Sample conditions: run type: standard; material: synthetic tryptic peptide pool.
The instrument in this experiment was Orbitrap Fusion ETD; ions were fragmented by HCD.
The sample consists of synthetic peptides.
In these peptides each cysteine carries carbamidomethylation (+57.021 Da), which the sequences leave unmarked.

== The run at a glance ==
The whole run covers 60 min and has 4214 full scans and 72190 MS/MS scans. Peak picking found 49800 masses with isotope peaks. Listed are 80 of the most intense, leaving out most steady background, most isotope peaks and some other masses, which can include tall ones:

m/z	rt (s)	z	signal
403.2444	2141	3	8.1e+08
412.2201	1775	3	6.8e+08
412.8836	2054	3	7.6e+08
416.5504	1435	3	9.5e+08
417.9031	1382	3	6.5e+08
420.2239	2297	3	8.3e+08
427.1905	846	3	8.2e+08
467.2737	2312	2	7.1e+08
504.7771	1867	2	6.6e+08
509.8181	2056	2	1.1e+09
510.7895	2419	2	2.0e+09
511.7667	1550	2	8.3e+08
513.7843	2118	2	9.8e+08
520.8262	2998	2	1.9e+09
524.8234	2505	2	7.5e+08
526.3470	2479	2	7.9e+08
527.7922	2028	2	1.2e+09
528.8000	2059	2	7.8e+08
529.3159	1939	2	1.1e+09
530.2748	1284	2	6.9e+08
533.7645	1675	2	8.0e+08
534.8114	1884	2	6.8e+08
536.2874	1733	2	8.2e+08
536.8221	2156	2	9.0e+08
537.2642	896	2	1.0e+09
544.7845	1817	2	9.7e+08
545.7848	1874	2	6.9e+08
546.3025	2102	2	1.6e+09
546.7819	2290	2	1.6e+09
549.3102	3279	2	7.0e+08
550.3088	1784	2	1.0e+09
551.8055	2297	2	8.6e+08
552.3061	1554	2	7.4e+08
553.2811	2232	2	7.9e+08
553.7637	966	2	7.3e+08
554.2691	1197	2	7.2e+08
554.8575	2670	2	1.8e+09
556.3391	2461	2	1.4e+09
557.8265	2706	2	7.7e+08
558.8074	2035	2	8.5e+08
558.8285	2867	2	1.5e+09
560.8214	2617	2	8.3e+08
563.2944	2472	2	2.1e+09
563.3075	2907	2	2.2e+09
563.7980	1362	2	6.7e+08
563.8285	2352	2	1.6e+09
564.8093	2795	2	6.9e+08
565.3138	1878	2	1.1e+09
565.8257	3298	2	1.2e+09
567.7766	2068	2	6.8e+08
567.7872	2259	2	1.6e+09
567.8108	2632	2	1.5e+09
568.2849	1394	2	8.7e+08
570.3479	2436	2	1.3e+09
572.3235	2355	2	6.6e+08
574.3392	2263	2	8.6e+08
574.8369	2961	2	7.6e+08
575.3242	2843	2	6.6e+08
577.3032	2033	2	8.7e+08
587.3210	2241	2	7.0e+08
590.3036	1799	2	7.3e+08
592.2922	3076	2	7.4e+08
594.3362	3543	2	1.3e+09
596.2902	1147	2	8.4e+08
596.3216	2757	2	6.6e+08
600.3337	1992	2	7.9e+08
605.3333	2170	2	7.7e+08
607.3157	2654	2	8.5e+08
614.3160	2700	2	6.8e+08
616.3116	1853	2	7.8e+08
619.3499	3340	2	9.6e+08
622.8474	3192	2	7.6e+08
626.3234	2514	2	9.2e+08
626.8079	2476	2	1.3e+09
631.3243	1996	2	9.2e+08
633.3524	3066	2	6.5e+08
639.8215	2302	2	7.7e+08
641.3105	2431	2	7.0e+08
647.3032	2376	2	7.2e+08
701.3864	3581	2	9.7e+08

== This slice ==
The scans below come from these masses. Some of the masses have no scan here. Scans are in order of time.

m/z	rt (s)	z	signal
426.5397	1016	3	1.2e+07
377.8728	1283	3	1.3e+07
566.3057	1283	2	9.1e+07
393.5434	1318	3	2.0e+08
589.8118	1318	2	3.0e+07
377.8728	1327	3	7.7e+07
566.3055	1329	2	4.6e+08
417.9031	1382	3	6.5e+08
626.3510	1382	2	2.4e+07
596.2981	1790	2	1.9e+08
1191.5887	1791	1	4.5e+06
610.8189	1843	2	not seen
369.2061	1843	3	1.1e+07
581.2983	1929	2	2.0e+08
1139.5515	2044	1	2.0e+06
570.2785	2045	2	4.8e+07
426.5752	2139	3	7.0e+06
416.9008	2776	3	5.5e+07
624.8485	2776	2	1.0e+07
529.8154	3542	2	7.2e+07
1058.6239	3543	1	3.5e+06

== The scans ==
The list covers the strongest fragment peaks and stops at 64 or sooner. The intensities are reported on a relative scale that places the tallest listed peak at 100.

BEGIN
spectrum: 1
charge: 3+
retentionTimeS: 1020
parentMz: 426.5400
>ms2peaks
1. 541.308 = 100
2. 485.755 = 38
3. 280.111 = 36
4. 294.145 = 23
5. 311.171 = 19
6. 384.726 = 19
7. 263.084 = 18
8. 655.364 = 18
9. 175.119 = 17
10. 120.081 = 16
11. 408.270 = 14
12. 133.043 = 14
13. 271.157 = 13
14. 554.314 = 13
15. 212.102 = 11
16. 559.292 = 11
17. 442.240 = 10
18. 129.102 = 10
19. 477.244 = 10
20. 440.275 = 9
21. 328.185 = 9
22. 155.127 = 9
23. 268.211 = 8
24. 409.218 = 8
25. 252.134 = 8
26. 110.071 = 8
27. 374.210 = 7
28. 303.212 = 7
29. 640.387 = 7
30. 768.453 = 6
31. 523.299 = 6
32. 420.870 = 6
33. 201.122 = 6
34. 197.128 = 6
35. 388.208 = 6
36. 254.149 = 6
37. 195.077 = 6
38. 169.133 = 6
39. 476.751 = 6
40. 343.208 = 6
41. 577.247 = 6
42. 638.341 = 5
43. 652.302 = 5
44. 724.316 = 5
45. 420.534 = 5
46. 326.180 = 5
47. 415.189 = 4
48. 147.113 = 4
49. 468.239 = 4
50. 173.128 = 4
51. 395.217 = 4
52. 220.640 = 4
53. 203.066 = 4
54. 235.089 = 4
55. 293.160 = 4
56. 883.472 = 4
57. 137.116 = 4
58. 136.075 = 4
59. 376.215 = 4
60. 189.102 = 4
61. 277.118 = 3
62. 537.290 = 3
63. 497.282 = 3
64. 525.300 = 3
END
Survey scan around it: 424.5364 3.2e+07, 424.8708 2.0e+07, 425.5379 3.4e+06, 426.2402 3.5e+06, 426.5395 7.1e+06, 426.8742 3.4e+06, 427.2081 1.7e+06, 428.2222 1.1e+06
Interpreted peaks: {"110.071": "Imm-H", "120.081": "Imm-F", "133.043": "a1+", "175.119": "y1+", "203.066": "int(SD)", "220.640": "y3++", "280.111": "a2+", "303.212": "y2+", "328.185": "y5++", "376.215": "y6-NH3++", "384.726": "y6++", "420.534": "p-H2O+++", "420.870": "p-NH3+++", "440.275": "y3+", "442.240": "y7++", "476.751": "y8-H2O++", "477.244": "y8-NH3++", "485.755": "y8++", "537.290": "y4-NH3+", "554.314": "y4+", "559.292": "y9++", "638.341": "y5-NH3+", "655.364": "y5+", "768.453": "y6+", "883.472": "y7+"}
Potential peptides:
  CFSDLTNHKR: 0.99

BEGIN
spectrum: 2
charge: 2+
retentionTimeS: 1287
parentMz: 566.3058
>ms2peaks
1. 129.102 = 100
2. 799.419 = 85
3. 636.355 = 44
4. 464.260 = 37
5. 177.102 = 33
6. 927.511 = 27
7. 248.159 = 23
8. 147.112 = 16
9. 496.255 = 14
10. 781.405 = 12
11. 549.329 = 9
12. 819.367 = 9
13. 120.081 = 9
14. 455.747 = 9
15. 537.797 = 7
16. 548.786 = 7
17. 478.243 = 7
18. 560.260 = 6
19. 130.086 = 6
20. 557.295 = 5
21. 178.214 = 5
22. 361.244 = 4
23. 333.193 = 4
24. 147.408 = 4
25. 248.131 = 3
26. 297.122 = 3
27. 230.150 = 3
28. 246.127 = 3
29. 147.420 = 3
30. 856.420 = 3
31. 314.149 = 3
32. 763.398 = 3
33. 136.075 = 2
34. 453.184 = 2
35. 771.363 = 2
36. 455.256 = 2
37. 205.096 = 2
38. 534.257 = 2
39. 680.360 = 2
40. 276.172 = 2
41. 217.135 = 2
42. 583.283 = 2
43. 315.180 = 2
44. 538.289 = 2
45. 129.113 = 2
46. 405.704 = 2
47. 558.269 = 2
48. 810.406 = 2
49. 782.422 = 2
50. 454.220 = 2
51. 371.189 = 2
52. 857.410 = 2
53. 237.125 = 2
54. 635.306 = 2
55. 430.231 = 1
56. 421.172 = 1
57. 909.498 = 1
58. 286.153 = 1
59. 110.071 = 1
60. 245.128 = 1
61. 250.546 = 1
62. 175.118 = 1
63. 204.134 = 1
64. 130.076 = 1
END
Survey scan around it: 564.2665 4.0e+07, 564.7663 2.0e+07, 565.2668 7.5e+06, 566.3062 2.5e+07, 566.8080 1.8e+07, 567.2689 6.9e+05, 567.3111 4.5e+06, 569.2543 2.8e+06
Interpreted peaks: {"120.081": "Imm-F", "129.102": "y1-H2O+", "130.086": "y1-NH3+", "136.075": "Imm-Y", "147.112": "y1+", "177.102": "a2+", "205.096": "b2+", "230.150": "y2-H2O+", "248.159": "y2+", "276.172": "int(FK)", "315.180": "b3-H2O+", "333.193": "b3+", "361.244": "y3+", "455.256": "y8-H2O++", "455.747": "y8-NH3++", "464.260": "y8++", "478.243": "b4-H2O+", "496.255": "b4+", "537.797": "y9++", "549.329": "y5+", "557.295": "p-H2O++", "583.283": "b5+", "636.355": "y6+", "771.363": "b7+", "781.405": "y7-H2O+", "799.419": "y7+", "909.498": "y8-H2O+", "927.511": "y8+"}
Potential peptides:
  GFKYSSTLTK: 0.99

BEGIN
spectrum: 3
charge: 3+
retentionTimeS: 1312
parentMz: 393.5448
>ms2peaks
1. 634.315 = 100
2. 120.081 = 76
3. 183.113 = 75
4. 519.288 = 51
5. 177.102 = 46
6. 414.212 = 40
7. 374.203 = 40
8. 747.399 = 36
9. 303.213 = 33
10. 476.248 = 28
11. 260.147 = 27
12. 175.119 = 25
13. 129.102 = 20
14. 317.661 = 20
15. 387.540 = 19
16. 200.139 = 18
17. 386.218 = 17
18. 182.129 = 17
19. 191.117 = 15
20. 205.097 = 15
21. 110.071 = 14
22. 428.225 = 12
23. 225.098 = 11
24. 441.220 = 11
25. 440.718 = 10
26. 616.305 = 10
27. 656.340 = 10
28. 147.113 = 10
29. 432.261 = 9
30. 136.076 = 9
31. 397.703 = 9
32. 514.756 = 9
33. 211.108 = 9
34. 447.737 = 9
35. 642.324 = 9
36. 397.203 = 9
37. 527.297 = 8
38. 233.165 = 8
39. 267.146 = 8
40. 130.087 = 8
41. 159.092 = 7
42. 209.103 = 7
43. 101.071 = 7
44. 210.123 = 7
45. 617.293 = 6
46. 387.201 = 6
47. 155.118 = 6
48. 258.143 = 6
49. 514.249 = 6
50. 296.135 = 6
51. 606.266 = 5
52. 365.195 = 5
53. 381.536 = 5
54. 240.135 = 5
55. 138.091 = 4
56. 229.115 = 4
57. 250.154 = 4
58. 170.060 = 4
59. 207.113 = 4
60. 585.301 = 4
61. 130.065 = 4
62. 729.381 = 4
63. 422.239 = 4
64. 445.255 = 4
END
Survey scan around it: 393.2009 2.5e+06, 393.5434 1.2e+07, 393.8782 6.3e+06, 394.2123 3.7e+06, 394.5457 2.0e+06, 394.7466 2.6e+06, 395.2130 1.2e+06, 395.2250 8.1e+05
Interpreted peaks: {"101.071": "a1+", "120.081": "Imm-F", "175.119": "y1+", "177.102": "int(GF-CO)", "200.139": "a2+", "205.097": "int(GF)", "210.123": "b2-H2O+", "211.108": "b2-NH3+", "229.115": "int(ID)", "240.135": "int(EK-H2O)", "258.143": "int(EK)", "260.147": "y4++", "267.146": "b3-H2O+", "303.213": "y2+", "317.661": "y5++", "365.195": "y6-H2O++", "374.203": "y6++", "387.540": "p-H2O+++", "414.212": "b4-H2O+", "447.737": "y7++", "476.248": "y8++", "519.288": "y4+", "527.297": "b5-H2O+", "616.305": "y5-H2O+", "617.293": "y5-NH3+", "634.315": "y5+", "642.324": "b6-H2O+", "747.399": "y6+"}
Potential peptides:
  QVGFIDSEKR: 0.99

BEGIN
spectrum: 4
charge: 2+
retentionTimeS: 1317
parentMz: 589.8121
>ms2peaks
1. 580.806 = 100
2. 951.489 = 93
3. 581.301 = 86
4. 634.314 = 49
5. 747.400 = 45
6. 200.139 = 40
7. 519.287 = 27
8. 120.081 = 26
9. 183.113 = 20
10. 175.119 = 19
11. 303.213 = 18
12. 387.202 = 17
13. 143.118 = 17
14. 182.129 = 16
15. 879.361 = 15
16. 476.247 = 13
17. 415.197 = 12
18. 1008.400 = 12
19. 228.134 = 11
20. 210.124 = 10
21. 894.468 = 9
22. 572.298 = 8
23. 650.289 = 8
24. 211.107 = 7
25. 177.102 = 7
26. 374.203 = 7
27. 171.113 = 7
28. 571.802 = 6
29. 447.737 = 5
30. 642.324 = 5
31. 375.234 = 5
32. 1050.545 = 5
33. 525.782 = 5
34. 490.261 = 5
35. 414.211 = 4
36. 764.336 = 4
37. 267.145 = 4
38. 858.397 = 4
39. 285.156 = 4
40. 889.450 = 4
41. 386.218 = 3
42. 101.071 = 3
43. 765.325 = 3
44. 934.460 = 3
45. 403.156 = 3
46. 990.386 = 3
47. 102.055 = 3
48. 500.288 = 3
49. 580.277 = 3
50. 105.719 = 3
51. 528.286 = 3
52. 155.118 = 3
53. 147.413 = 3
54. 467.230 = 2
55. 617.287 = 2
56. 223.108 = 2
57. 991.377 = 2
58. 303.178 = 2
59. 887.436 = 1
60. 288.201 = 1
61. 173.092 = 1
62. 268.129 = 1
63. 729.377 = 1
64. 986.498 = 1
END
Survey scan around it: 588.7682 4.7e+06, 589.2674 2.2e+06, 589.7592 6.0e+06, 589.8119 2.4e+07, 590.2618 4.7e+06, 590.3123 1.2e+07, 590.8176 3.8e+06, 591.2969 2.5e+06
The same neutral mass as scan 3, at another charge and at about the same time. Shared peaks include that scan's y1+, y2+, y4+, y5+, y6+, y6++, y7++ and y8++.
Interpreted peaks: {"101.071": "a1+", "102.055": "Imm-E", "120.081": "Imm-F", "175.119": "y1+", "200.139": "a2+", "210.124": "b2-H2O+", "211.107": "b2-NH3+", "228.134": "b2+", "267.145": "b3-H2O+", "268.129": "b3-NH3+", "285.156": "b3+", "303.213": "y2+", "374.203": "y6++", "414.211": "b4-H2O+", "415.197": "b4-NH3+", "447.737": "y7++", "476.247": "y8++", "519.287": "y4+", "525.782": "y9++", "528.286": "b5-NH3+", "580.806": "p-H2O++", "581.301": "p-NH3++", "617.287": "y5-NH3+", "634.314": "y5+", "642.324": "b6-H2O+", "747.400": "y6+", "858.397": "b8-H2O+", "894.468": "y7+", "934.460": "y8-NH3+", "951.489": "y8+", "986.498": "b9-H2O+"}
Potential peptides:
  QVGFIDSEKR: 0.99

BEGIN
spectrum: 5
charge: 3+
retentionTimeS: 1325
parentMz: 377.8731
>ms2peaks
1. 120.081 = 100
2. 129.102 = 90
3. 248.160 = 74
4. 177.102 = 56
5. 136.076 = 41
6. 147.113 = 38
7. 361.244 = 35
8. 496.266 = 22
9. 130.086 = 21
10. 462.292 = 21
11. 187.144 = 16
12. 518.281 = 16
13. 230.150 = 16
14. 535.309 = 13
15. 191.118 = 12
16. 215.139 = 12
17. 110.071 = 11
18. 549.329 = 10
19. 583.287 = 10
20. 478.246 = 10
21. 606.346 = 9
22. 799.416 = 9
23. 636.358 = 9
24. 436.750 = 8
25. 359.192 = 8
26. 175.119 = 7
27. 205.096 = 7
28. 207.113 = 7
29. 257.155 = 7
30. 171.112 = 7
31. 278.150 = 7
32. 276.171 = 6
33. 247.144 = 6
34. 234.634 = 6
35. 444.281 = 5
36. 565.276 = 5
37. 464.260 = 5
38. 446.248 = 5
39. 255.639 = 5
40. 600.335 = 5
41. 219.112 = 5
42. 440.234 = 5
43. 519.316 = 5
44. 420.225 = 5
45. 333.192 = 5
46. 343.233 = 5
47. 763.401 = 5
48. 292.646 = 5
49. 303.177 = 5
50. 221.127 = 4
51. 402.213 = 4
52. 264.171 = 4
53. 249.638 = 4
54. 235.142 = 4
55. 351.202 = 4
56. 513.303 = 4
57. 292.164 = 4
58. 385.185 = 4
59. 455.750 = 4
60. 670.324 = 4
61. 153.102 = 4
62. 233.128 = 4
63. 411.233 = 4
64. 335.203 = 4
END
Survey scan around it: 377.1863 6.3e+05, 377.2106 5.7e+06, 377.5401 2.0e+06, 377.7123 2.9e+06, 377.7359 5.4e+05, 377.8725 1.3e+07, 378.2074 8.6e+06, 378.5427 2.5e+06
Same neutral mass as scan 2, at another charge. Recurring here: that scan's b5+, y1+, y2+, y3+, y5+, y6+, y7+ and y8++.
Interpreted peaks: {"120.081": "Imm-F", "129.102": "y1-H2O+", "130.086": "y1-NH3+", "136.076": "Imm-Y", "147.113": "y1+", "177.102": "a2+", "187.144": "int(TL-CO)", "205.096": "b2+", "215.139": "int(TL)", "230.150": "y2-H2O+", "248.160": "y2+", "264.171": "int(KY-CO)", "276.171": "int(FK)", "292.164": "int(KY)", "333.192": "b3+", "343.233": "y3-H2O+", "361.244": "y3+", "444.281": "y4-H2O+", "455.750": "y8-NH3++", "462.292": "y4+", "464.260": "y8++", "478.246": "b4-H2O+", "549.329": "y5+", "565.276": "b5-H2O+", "583.287": "b5+", "636.358": "y6+", "670.324": "b6+", "799.416": "y7+"}
Potential peptides:
  GFKYSSTLTK: 0.99

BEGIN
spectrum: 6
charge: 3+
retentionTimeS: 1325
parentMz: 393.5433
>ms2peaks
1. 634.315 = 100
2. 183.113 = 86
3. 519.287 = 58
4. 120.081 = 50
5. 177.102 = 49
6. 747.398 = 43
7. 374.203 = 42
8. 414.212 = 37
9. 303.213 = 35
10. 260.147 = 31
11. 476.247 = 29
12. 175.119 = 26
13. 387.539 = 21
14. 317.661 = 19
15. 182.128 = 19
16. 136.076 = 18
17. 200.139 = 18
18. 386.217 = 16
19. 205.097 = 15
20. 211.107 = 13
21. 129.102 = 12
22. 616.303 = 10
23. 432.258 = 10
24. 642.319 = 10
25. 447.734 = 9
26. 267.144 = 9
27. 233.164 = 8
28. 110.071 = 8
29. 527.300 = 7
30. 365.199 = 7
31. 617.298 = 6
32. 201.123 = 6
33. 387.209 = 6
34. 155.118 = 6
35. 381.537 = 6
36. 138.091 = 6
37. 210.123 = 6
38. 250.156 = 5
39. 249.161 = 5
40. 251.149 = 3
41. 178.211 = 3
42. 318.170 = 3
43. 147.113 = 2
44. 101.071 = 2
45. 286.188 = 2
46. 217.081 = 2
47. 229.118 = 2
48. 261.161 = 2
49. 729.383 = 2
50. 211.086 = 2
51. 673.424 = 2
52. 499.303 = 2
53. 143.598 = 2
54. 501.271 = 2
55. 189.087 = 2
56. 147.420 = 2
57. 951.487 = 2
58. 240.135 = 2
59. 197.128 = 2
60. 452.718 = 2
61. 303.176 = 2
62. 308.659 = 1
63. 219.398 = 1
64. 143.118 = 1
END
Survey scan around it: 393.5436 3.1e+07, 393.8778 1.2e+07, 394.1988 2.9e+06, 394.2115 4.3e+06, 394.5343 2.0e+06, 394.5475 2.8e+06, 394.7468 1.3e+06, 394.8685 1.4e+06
Same neutral mass as scan 4, in a different charge state and at about the same time. Recurring here: that scan's y2+, y4+, y5+, y6+, y6++, y7++, y8+ and y8++.
Interpreted peaks: {"101.071": "a1+", "120.081": "Imm-F", "143.598": "y2-NH3++", "175.119": "y1+", "177.102": "int(GF-CO)", "189.087": "int(SE-CO)", "200.139": "a2+", "201.123": "int(ID-CO)", "205.097": "int(GF)", "210.123": "b2-H2O+", "211.107": "b2-NH3+", "217.081": "int(SE)", "229.118": "int(ID)", "233.164": "int(FI-CO)", "260.147": "y4++", "261.161": "int(FI)", "267.144": "b3-H2O+", "286.188": "y2-NH3+", "303.213": "y2+", "308.659": "y5-H2O++", "317.661": "y5++", "365.199": "y6-H2O++", "374.203": "y6++", "387.539": "p-H2O+++", "414.212": "b4-H2O+", "432.258": "y3+", "447.734": "y7++", "476.247": "y8++", "501.271": "y4-H2O+", "519.287": "y4+", "527.300": "b5-H2O+", "616.303": "y5-H2O+", "617.298": "y5-H2O+ iso1", "634.315": "y5+", "642.319": "b6-H2O+", "747.398": "y6+", "951.487": "y8+"}
Potential peptides:
  QVGFIDSEKR: 0.99

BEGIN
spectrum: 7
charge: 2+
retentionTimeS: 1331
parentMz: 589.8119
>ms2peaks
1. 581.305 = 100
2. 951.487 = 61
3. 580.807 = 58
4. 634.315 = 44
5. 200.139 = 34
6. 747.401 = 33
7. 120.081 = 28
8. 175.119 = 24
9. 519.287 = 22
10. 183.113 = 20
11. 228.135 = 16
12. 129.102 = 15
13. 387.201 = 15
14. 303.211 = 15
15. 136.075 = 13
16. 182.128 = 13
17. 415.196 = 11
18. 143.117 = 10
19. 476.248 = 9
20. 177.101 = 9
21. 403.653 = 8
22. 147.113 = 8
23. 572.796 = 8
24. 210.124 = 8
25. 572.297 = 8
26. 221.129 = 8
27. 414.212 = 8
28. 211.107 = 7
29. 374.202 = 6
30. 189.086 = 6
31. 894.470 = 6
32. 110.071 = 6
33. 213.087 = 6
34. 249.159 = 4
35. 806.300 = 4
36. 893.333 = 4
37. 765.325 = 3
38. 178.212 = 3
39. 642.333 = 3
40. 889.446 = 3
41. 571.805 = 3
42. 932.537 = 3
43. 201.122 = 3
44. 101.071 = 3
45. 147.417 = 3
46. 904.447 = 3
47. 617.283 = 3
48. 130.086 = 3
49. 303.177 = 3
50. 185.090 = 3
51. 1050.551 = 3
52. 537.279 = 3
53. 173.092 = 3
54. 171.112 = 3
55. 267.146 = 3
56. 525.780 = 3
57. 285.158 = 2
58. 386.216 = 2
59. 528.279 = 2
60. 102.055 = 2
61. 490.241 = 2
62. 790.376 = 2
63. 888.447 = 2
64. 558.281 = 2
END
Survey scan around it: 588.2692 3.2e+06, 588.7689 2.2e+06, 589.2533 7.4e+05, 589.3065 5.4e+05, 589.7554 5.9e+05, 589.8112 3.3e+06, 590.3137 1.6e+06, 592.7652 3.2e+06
Same precursor as scan 4 and at about the same time. Shared peaks include that scan's y4+, y5+, y6+, y6++, y7+, y8+, y8++ and y9++.
Interpreted peaks: {"101.071": "a1+", "102.055": "Imm-E", "120.081": "Imm-F", "175.119": "y1+", "200.139": "a2+", "210.124": "b2-H2O+", "211.107": "b2-NH3+", "228.135": "b2+", "267.146": "b3-H2O+", "285.158": "b3+", "303.211": "y2+", "374.202": "y6++", "414.212": "b4-H2O+", "415.196": "b4-NH3+", "476.248": "y8++", "519.287": "y4+", "525.780": "y9++", "528.279": "b5-NH3+", "580.807": "p-H2O++", "581.305": "p-NH3++", "617.283": "y5-NH3+", "634.315": "y5+", "642.333": "b6-H2O+", "747.401": "y6+", "894.470": "y7+", "951.487": "y8+", "1050.551": "y9+"}
Potential peptides:
  QVGFIDSEKR: 0.99

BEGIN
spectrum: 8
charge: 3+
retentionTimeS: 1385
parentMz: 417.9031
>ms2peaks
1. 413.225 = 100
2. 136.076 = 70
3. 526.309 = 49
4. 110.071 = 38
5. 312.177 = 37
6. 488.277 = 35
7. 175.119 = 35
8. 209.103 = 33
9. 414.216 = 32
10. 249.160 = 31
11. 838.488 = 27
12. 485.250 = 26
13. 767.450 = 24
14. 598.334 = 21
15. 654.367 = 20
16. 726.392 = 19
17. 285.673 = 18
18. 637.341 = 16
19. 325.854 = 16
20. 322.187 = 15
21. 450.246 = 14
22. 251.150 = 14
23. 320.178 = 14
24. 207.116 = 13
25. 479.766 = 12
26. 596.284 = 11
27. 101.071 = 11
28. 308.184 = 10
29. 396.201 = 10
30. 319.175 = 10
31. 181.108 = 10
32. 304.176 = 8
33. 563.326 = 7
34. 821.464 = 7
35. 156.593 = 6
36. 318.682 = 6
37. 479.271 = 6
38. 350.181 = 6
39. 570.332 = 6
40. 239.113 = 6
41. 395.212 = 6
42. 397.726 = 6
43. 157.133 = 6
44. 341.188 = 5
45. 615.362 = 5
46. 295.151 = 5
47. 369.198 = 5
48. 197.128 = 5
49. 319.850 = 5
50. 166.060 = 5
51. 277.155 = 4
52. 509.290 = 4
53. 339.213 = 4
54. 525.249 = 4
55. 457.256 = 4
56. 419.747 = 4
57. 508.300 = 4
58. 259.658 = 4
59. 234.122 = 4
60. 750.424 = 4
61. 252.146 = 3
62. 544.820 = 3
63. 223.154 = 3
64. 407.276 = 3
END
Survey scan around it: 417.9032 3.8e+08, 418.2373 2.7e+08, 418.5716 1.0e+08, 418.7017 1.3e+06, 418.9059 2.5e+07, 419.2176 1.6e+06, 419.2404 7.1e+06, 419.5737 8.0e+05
Interpreted peaks: {"101.071": "Imm-Q", "110.071": "Imm-H", "136.076": "Imm-Y", "156.593": "y2++", "175.119": "y1+", "181.108": "int(HA-CO)", "207.116": "y3++", "209.103": "int(HA)", "223.154": "int(LH-CO)", "234.122": "b4-H2O++", "239.113": "int(TH)", "249.160": "a2+", "251.150": "int(LH)", "277.155": "b2+", "295.151": "y2-NH3+", "312.177": "y2+", "318.682": "y5-H2O++", "319.175": "y5-NH3++", "322.187": "int(LHA)", "325.854": "y8+++", "395.212": "y3-H2O+", "396.201": "b3-H2O+", "413.225": "y3+", "414.216": "b3+", "419.747": "y7++", "450.246": "int(HALQ)", "457.256": "a4+", "479.271": "y8-H2O++", "479.766": "y8-NH3++", "485.250": "b4+", "488.277": "y8++", "508.300": "y4-H2O+", "526.309": "y4+", "544.820": "y9++", "570.332": "a5+", "598.334": "b5+", "637.341": "y5-NH3+", "654.367": "y5+", "726.392": "b6+", "750.424": "y6-NH3+", "767.450": "y6+", "821.464": "b7-H2O+", "838.488": "y7+"}
Potential peptides:
  YLHALQITHR: 0.99

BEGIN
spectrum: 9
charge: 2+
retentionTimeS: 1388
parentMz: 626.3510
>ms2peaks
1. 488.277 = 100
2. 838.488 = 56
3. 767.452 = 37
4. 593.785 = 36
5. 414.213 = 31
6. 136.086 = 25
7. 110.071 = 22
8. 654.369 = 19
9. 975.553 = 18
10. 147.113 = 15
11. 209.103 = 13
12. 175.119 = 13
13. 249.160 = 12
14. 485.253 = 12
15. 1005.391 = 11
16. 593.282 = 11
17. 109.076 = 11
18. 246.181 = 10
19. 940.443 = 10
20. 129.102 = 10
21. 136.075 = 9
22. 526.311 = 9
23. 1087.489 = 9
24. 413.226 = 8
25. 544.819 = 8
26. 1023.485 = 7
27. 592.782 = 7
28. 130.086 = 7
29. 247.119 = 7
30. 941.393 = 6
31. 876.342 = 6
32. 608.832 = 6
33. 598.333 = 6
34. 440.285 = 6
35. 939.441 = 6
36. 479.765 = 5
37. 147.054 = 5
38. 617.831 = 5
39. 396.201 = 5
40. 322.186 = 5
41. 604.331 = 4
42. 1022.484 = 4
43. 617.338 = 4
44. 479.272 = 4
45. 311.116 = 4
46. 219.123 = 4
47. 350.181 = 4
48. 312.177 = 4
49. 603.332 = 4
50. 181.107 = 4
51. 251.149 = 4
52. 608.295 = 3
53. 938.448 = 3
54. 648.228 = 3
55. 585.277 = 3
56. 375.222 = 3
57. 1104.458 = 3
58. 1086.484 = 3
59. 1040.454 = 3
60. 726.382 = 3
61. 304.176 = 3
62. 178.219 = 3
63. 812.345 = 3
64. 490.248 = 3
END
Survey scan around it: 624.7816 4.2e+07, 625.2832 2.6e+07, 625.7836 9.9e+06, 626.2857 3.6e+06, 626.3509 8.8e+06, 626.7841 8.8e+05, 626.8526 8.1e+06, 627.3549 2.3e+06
The same neutral mass as scan 8, in a different charge state and at about the same time. Recurring here: scan 8's y2+, y3+, y4+, y5+, y6+, y7+, y8++ and y9++.
Interpreted peaks: {"110.071": "Imm-H", "136.075": "Imm-Y", "175.119": "y1+", "181.107": "int(HA-CO)", "209.103": "int(HA)", "249.160": "a2+", "251.149": "int(LH)", "312.177": "y2+", "322.186": "int(LHA)", "375.222": "y6-H2O++", "396.201": "b3-H2O+", "413.226": "y3+", "414.213": "b3+", "479.272": "y8-H2O++", "479.765": "y8-NH3++", "485.253": "b4+", "488.277": "y8++", "526.311": "y4+", "544.819": "y9++", "598.333": "b5+", "617.831": "p-NH3++", "654.369": "y5+", "767.452": "y6+", "838.488": "y7+", "975.553": "y8+"}
Potential peptides:
  YLHALQITHR: 0.99

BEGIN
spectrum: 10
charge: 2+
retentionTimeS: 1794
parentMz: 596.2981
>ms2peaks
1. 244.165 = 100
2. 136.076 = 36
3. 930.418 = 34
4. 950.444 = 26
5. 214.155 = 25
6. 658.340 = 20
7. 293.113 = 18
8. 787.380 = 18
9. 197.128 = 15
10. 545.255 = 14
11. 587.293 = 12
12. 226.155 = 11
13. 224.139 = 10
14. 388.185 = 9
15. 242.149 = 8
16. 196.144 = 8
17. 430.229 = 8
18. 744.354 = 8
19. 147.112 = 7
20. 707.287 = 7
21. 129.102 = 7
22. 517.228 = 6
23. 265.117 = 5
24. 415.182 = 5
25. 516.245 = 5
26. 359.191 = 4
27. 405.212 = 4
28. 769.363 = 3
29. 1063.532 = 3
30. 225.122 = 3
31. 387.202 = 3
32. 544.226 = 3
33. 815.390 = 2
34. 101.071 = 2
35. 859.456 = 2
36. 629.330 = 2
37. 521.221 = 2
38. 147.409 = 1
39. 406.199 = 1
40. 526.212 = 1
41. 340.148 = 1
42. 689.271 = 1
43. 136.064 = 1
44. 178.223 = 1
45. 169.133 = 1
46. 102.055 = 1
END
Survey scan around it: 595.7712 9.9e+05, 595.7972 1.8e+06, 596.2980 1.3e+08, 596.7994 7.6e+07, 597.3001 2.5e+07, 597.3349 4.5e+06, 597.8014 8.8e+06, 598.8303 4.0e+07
Interpreted peaks: {"101.071": "a1+", "102.055": "Imm-E", "129.102": "y1-H2O+", "136.076": "Imm-Y", "147.112": "y1+", "214.155": "a2+", "224.139": "b2-H2O+", "225.122": "b2-NH3+", "226.155": "y2-H2O+", "242.149": "b2+", "244.165": "y2+", "265.117": "int(YE-CO)", "293.113": "int(YE)", "359.191": "y3+", "387.202": "b3-H2O+", "388.185": "b3-NH3+", "405.212": "b3+", "406.199": "int(LYE)", "415.182": "int(LDAD)", "430.229": "y4+", "516.245": "b4-H2O+", "517.228": "b4-NH3+", "521.221": "int(YELD)", "545.255": "y5+", "587.293": "p-H2O++", "629.330": "b5-H2O+", "658.340": "y6+", "744.354": "b6-H2O+", "787.380": "y7+", "815.390": "b7-H2O+", "930.418": "b8-H2O+", "950.444": "y8+", "1063.532": "y9+"}
Potential peptides:
  QLYELDADPK: 0.99

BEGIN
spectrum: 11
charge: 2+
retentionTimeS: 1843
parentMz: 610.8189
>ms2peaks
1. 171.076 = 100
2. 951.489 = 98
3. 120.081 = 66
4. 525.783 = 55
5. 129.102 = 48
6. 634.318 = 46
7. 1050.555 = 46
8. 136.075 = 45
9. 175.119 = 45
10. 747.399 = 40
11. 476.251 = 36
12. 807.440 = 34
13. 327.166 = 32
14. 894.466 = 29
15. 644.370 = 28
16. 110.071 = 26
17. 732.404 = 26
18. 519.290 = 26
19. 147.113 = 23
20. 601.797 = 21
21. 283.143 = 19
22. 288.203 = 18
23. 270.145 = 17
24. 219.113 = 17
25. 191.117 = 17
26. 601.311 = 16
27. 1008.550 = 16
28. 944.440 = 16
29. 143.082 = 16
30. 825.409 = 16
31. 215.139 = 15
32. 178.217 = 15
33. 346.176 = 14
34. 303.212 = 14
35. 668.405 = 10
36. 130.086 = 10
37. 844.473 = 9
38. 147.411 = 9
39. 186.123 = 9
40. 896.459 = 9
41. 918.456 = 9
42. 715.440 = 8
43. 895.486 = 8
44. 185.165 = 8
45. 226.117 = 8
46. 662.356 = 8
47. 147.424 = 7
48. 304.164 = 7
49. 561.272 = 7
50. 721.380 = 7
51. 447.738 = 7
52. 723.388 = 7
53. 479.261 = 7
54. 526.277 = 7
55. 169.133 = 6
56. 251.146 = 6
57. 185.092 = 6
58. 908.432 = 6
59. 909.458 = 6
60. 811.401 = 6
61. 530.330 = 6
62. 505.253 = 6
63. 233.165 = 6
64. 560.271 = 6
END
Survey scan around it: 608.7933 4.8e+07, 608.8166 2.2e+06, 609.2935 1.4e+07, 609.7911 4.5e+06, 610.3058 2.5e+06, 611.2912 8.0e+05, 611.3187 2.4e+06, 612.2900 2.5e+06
Against scan 3, this peptide measures about 42.01 Da heavier. Shared peaks include scan 3's y1+, y2+, y4+, y5+, y6+, y7++ and y8++.
Interpreted peaks: {"120.081": "Imm-F", "143.082": "a1+", "171.076": "b1+", "175.119": "y1+", "270.145": "b2+", "303.212": "y2+", "304.164": "int(VGF)", "327.166": "b3+", "447.738": "y7++", "476.251": "y8++", "519.290": "y4+", "525.783": "y9++", "526.277": "y9++ iso1", "634.318": "y5+", "747.399": "y6+", "894.466": "y7+", "951.489": "y8+", "1050.555": "y9+"}
Potential peptides:
  [Acetyl]-QVGFIDSEKR: 0.90

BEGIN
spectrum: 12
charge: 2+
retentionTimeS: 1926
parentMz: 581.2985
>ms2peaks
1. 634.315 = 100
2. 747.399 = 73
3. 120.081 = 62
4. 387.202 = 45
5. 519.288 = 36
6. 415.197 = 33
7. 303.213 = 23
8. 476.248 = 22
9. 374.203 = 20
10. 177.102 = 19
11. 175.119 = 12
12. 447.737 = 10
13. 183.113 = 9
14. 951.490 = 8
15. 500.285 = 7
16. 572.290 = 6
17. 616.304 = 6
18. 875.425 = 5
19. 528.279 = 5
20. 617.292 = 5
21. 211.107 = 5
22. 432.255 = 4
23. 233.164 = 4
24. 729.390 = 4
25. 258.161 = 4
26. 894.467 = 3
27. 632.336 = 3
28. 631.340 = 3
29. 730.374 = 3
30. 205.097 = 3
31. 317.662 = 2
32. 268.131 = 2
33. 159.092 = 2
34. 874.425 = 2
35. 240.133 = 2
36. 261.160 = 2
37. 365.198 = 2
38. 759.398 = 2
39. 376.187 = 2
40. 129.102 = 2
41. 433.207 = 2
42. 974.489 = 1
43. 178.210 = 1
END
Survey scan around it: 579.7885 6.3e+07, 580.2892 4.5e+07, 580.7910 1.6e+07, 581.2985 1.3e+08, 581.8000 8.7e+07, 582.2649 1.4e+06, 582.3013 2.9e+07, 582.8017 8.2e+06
Against scan 6, this peptide measures about 17.03 Da lighter. The peaks in common include that scan's y4+, y5+, y5++, y6+, y6++, y7++, y8+ and y8++.
Interpreted peaks: {"120.081": "Imm-F", "175.119": "y1+", "177.102": "int(GF-CO)", "183.113": "a2+", "205.097": "int(GF)", "211.107": "b2+", "233.164": "int(FI-CO)", "240.133": "a3+", "261.160": "int(FI)", "268.131": "b3+", "303.213": "y2+", "317.662": "y5++", "365.198": "y6-H2O++", "374.203": "y6++", "376.187": "int(FID)", "387.202": "a4+", "415.197": "b4+", "432.255": "y3+", "433.207": "int(GFID)", "447.737": "y7++", "476.248": "y8++", "500.285": "a5+", "519.288": "y4+", "528.279": "b5+", "572.290": "p-H2O++", "616.304": "y5-H2O+", "617.292": "y5-NH3+", "634.315": "y5+", "729.390": "y6-H2O+", "730.374": "y6-NH3+", "747.399": "y6+", "894.467": "y7+", "951.490": "y8+"}
Potential peptides:
  [Gln->pyro-Glu]-QVGFIDSEKR: 0.99

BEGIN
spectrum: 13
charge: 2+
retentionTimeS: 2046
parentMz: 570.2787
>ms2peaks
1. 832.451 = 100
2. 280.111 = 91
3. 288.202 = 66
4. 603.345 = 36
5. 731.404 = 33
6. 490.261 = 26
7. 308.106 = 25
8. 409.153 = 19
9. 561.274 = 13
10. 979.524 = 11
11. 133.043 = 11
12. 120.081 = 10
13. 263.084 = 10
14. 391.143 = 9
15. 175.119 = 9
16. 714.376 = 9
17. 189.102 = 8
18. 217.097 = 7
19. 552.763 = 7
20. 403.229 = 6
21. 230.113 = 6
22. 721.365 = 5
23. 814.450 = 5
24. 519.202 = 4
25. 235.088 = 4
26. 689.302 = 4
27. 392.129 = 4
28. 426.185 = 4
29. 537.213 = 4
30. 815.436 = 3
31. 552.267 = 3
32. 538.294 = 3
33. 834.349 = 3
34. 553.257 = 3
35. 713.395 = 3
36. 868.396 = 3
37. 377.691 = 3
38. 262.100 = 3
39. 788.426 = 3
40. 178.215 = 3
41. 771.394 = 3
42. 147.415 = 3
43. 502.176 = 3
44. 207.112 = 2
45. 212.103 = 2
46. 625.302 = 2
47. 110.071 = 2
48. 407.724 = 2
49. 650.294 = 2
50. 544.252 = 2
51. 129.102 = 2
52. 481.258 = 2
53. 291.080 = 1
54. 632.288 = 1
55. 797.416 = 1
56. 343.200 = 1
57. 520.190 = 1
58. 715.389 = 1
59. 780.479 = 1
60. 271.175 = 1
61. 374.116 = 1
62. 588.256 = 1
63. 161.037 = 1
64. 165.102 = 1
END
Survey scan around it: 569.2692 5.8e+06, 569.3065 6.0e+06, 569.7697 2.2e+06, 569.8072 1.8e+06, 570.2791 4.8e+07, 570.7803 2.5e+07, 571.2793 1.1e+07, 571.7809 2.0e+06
Interpreted peaks: {"120.081": "Imm-F", "133.043": "a1+", "175.119": "y1+", "212.103": "int(TQ-H2O)", "230.113": "int(TQ)", "271.175": "y2-NH3+", "280.111": "a2+", "288.202": "y2+", "308.106": "b2+", "343.200": "int(TQL)", "391.143": "b3-H2O+", "403.229": "y3+", "407.724": "y7-H2O++", "409.153": "b3+", "481.258": "y8-H2O++", "490.261": "y4+", "519.202": "b4-H2O+", "520.190": "b4-NH3+", "537.213": "b4+", "561.274": "p-H2O++", "603.345": "y5+", "632.288": "b5-H2O+", "650.294": "b5+", "713.395": "y6-H2O+", "714.376": "y6-NH3+", "715.389": "y6-NH3+ iso1", "731.404": "y6+", "832.451": "y7+", "834.349": "b7-H2O+", "979.524": "y8+"}
Potential peptides:
  CFTQLSDLR: 0.99

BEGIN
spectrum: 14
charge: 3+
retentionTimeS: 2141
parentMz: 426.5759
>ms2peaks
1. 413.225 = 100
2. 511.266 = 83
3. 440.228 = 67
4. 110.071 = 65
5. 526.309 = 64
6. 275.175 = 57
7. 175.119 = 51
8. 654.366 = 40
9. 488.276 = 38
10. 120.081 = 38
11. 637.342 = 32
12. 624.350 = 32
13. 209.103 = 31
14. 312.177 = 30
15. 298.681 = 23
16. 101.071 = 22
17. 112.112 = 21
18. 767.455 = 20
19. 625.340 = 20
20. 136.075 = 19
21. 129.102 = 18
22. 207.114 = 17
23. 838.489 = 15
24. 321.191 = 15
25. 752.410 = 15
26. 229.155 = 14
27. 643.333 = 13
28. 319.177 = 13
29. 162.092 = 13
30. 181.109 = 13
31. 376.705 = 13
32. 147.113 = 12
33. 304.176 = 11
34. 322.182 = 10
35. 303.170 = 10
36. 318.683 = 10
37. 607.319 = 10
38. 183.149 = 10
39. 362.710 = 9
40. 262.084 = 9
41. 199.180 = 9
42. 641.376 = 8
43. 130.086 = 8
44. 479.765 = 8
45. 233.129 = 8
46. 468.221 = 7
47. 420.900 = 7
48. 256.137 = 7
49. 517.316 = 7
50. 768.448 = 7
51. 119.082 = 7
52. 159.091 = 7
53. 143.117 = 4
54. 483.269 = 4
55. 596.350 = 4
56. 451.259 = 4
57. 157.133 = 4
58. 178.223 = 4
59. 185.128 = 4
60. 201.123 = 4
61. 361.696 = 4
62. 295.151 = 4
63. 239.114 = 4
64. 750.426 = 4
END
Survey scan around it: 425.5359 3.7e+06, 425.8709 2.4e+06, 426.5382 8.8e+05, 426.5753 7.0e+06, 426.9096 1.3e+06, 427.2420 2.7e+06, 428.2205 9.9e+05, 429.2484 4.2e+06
Against scan 8, the neutral mass is about 26.02 Da heavier. Recurring here: scan 8's y2+, y3+, y3++, y4+, y5+, y6+, y7+ and y8++. Moved by the same mass: scan 8's b2+ to 303.170, b3+ to 440.228, b4+ to 511.266, b5+ to 624.350, b6+ to 752.410.
Interpreted peaks: {"101.071": "Imm-Q", "110.071": "Imm-H", "136.075": "Imm-Y", "157.133": "int(AL-CO)", "162.092": "a1+", "175.119": "y1+", "181.109": "int(HA-CO)", "185.128": "int(AL)", "207.114": "y3++", "209.103": "int(HA)", "239.114": "int(TH)", "256.137": "b4++", "275.175": "a2+", "295.151": "y2-NH3+", "303.170": "b2+", "312.177": "y2+", "318.683": "y5-H2O++", "319.177": "y5-NH3++", "322.182": "int(LHA)", "376.705": "b6++", "413.225": "y3+", "420.900": "p-NH3+++", "440.228": "b3+", "479.765": "y8-NH3++", "483.269": "a4+", "488.276": "y8++", "511.266": "b4+", "526.309": "y4+", "596.350": "a5+", "624.350": "b5+", "637.342": "y5-NH3+", "654.366": "y5+", "750.426": "y6-NH3+", "752.410": "b6+", "767.455": "y6+", "768.448": "y6+ iso1", "838.489": "y7+"}
Potential peptides:
  [Delta:H(2)C(2)]-YLHALQITHR: 0.90

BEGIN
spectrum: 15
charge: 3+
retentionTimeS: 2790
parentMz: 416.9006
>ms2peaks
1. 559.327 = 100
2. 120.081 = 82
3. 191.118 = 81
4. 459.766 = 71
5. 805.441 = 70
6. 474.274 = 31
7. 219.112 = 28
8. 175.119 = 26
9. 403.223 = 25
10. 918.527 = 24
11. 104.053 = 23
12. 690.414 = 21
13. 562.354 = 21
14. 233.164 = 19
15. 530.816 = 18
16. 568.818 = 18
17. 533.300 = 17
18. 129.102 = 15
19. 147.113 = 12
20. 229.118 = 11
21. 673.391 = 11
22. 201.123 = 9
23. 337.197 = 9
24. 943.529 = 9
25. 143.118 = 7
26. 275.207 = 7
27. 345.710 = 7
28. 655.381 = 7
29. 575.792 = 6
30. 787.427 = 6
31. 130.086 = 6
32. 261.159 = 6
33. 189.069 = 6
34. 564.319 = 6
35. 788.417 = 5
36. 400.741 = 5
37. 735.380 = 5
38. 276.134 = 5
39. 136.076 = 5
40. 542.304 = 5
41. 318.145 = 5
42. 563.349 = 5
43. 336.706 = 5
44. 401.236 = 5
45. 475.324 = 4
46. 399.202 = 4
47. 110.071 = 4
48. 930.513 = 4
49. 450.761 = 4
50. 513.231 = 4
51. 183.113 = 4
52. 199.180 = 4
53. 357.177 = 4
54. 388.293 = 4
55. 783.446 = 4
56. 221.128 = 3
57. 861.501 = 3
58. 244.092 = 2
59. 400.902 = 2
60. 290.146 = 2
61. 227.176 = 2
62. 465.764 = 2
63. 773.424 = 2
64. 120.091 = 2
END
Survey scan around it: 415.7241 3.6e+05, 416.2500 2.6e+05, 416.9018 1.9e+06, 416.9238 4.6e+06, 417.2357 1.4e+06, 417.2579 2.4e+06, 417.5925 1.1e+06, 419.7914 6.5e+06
Interpreted peaks: {"104.053": "Imm-M", "120.081": "Imm-F", "175.119": "y1+", "189.069": "b2+", "290.146": "y2+", "336.706": "y5++", "400.741": "y6++", "401.236": "y6++ iso1", "465.764": "y7-NH3++", "474.274": "y7++", "530.816": "y8++", "542.304": "y4-NH3+", "559.327": "y4+", "655.381": "y5-NH3+", "783.446": "y6-NH3+", "930.513": "y7-NH3+"}
Potential peptides:
  MGIFQLLRDR: 0.90

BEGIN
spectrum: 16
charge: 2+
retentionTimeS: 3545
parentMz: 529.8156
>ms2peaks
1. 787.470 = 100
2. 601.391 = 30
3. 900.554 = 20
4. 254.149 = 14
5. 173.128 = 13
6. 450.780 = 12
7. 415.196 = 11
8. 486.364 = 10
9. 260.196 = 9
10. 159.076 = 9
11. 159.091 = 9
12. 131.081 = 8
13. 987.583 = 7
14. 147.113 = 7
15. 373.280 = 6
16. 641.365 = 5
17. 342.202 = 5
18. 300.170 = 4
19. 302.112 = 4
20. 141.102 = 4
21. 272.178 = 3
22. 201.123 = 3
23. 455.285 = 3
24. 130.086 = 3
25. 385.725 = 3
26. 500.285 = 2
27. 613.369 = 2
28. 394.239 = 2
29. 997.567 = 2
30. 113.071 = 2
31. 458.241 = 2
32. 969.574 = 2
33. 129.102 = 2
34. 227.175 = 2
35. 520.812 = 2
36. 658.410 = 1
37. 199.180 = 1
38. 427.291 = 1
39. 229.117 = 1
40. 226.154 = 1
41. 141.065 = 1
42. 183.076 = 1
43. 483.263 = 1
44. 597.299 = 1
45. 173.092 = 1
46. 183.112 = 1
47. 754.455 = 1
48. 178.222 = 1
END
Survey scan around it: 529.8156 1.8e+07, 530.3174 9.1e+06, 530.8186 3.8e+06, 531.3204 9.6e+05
Interpreted peaks: {"129.102": "y1-H2O+", "130.086": "y1-NH3+", "131.081": "a2+", "141.065": "b2-H2O+", "147.113": "y1+", "159.076": "b2+", "159.091": "Imm-W", "173.128": "int(SI-CO)", "183.112": "int(SI-H2O)", "199.180": "int(LL-CO)", "201.123": "int(SI)", "227.175": "int(LL)", "229.117": "int(DL)", "254.149": "b3-H2O+", "260.196": "y2+", "272.178": "int(IW-CO)", "300.170": "int(IW)", "302.112": "int(WD)", "342.202": "int(DLL)", "373.280": "y3+", "385.725": "y6-NH3++", "394.239": "y6++", "415.196": "int(IWD)", "450.780": "y7++", "455.285": "int(DLLL)", "458.241": "b4+", "486.364": "y4+", "520.812": "p-H2O++", "601.391": "y5+", "787.470": "y6+", "900.554": "y7+", "969.574": "y8-H2O+", "987.583": "y8+"}
Potential peptides:
  ASIWDLLLK: 0.99

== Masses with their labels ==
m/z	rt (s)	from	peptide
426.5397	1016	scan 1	CFSDLTNHKR
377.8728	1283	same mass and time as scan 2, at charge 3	GFKYSSTLTK
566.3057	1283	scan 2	GFKYSSTLTK
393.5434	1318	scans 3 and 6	QVGFIDSEKR
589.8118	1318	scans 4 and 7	QVGFIDSEKR
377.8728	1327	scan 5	GFKYSSTLTK
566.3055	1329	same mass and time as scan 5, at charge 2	GFKYSSTLTK
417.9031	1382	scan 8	YLHALQITHR
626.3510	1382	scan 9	YLHALQITHR
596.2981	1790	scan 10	QLYELDADPK
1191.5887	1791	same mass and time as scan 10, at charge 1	QLYELDADPK
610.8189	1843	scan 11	[Acetyl]-QVGFIDSEKR
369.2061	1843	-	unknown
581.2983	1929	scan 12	[Gln->pyro-Glu]-QVGFIDSEKR
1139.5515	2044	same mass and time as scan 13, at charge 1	CFTQLSDLR
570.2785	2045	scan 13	CFTQLSDLR
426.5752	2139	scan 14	[Delta:H(2)C(2)]-YLHALQITHR
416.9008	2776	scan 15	MGIFQLLRDR
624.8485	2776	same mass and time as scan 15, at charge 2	MGIFQLLRDR
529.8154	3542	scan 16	ASIWDLLLK
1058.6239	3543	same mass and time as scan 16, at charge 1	ASIWDLLLK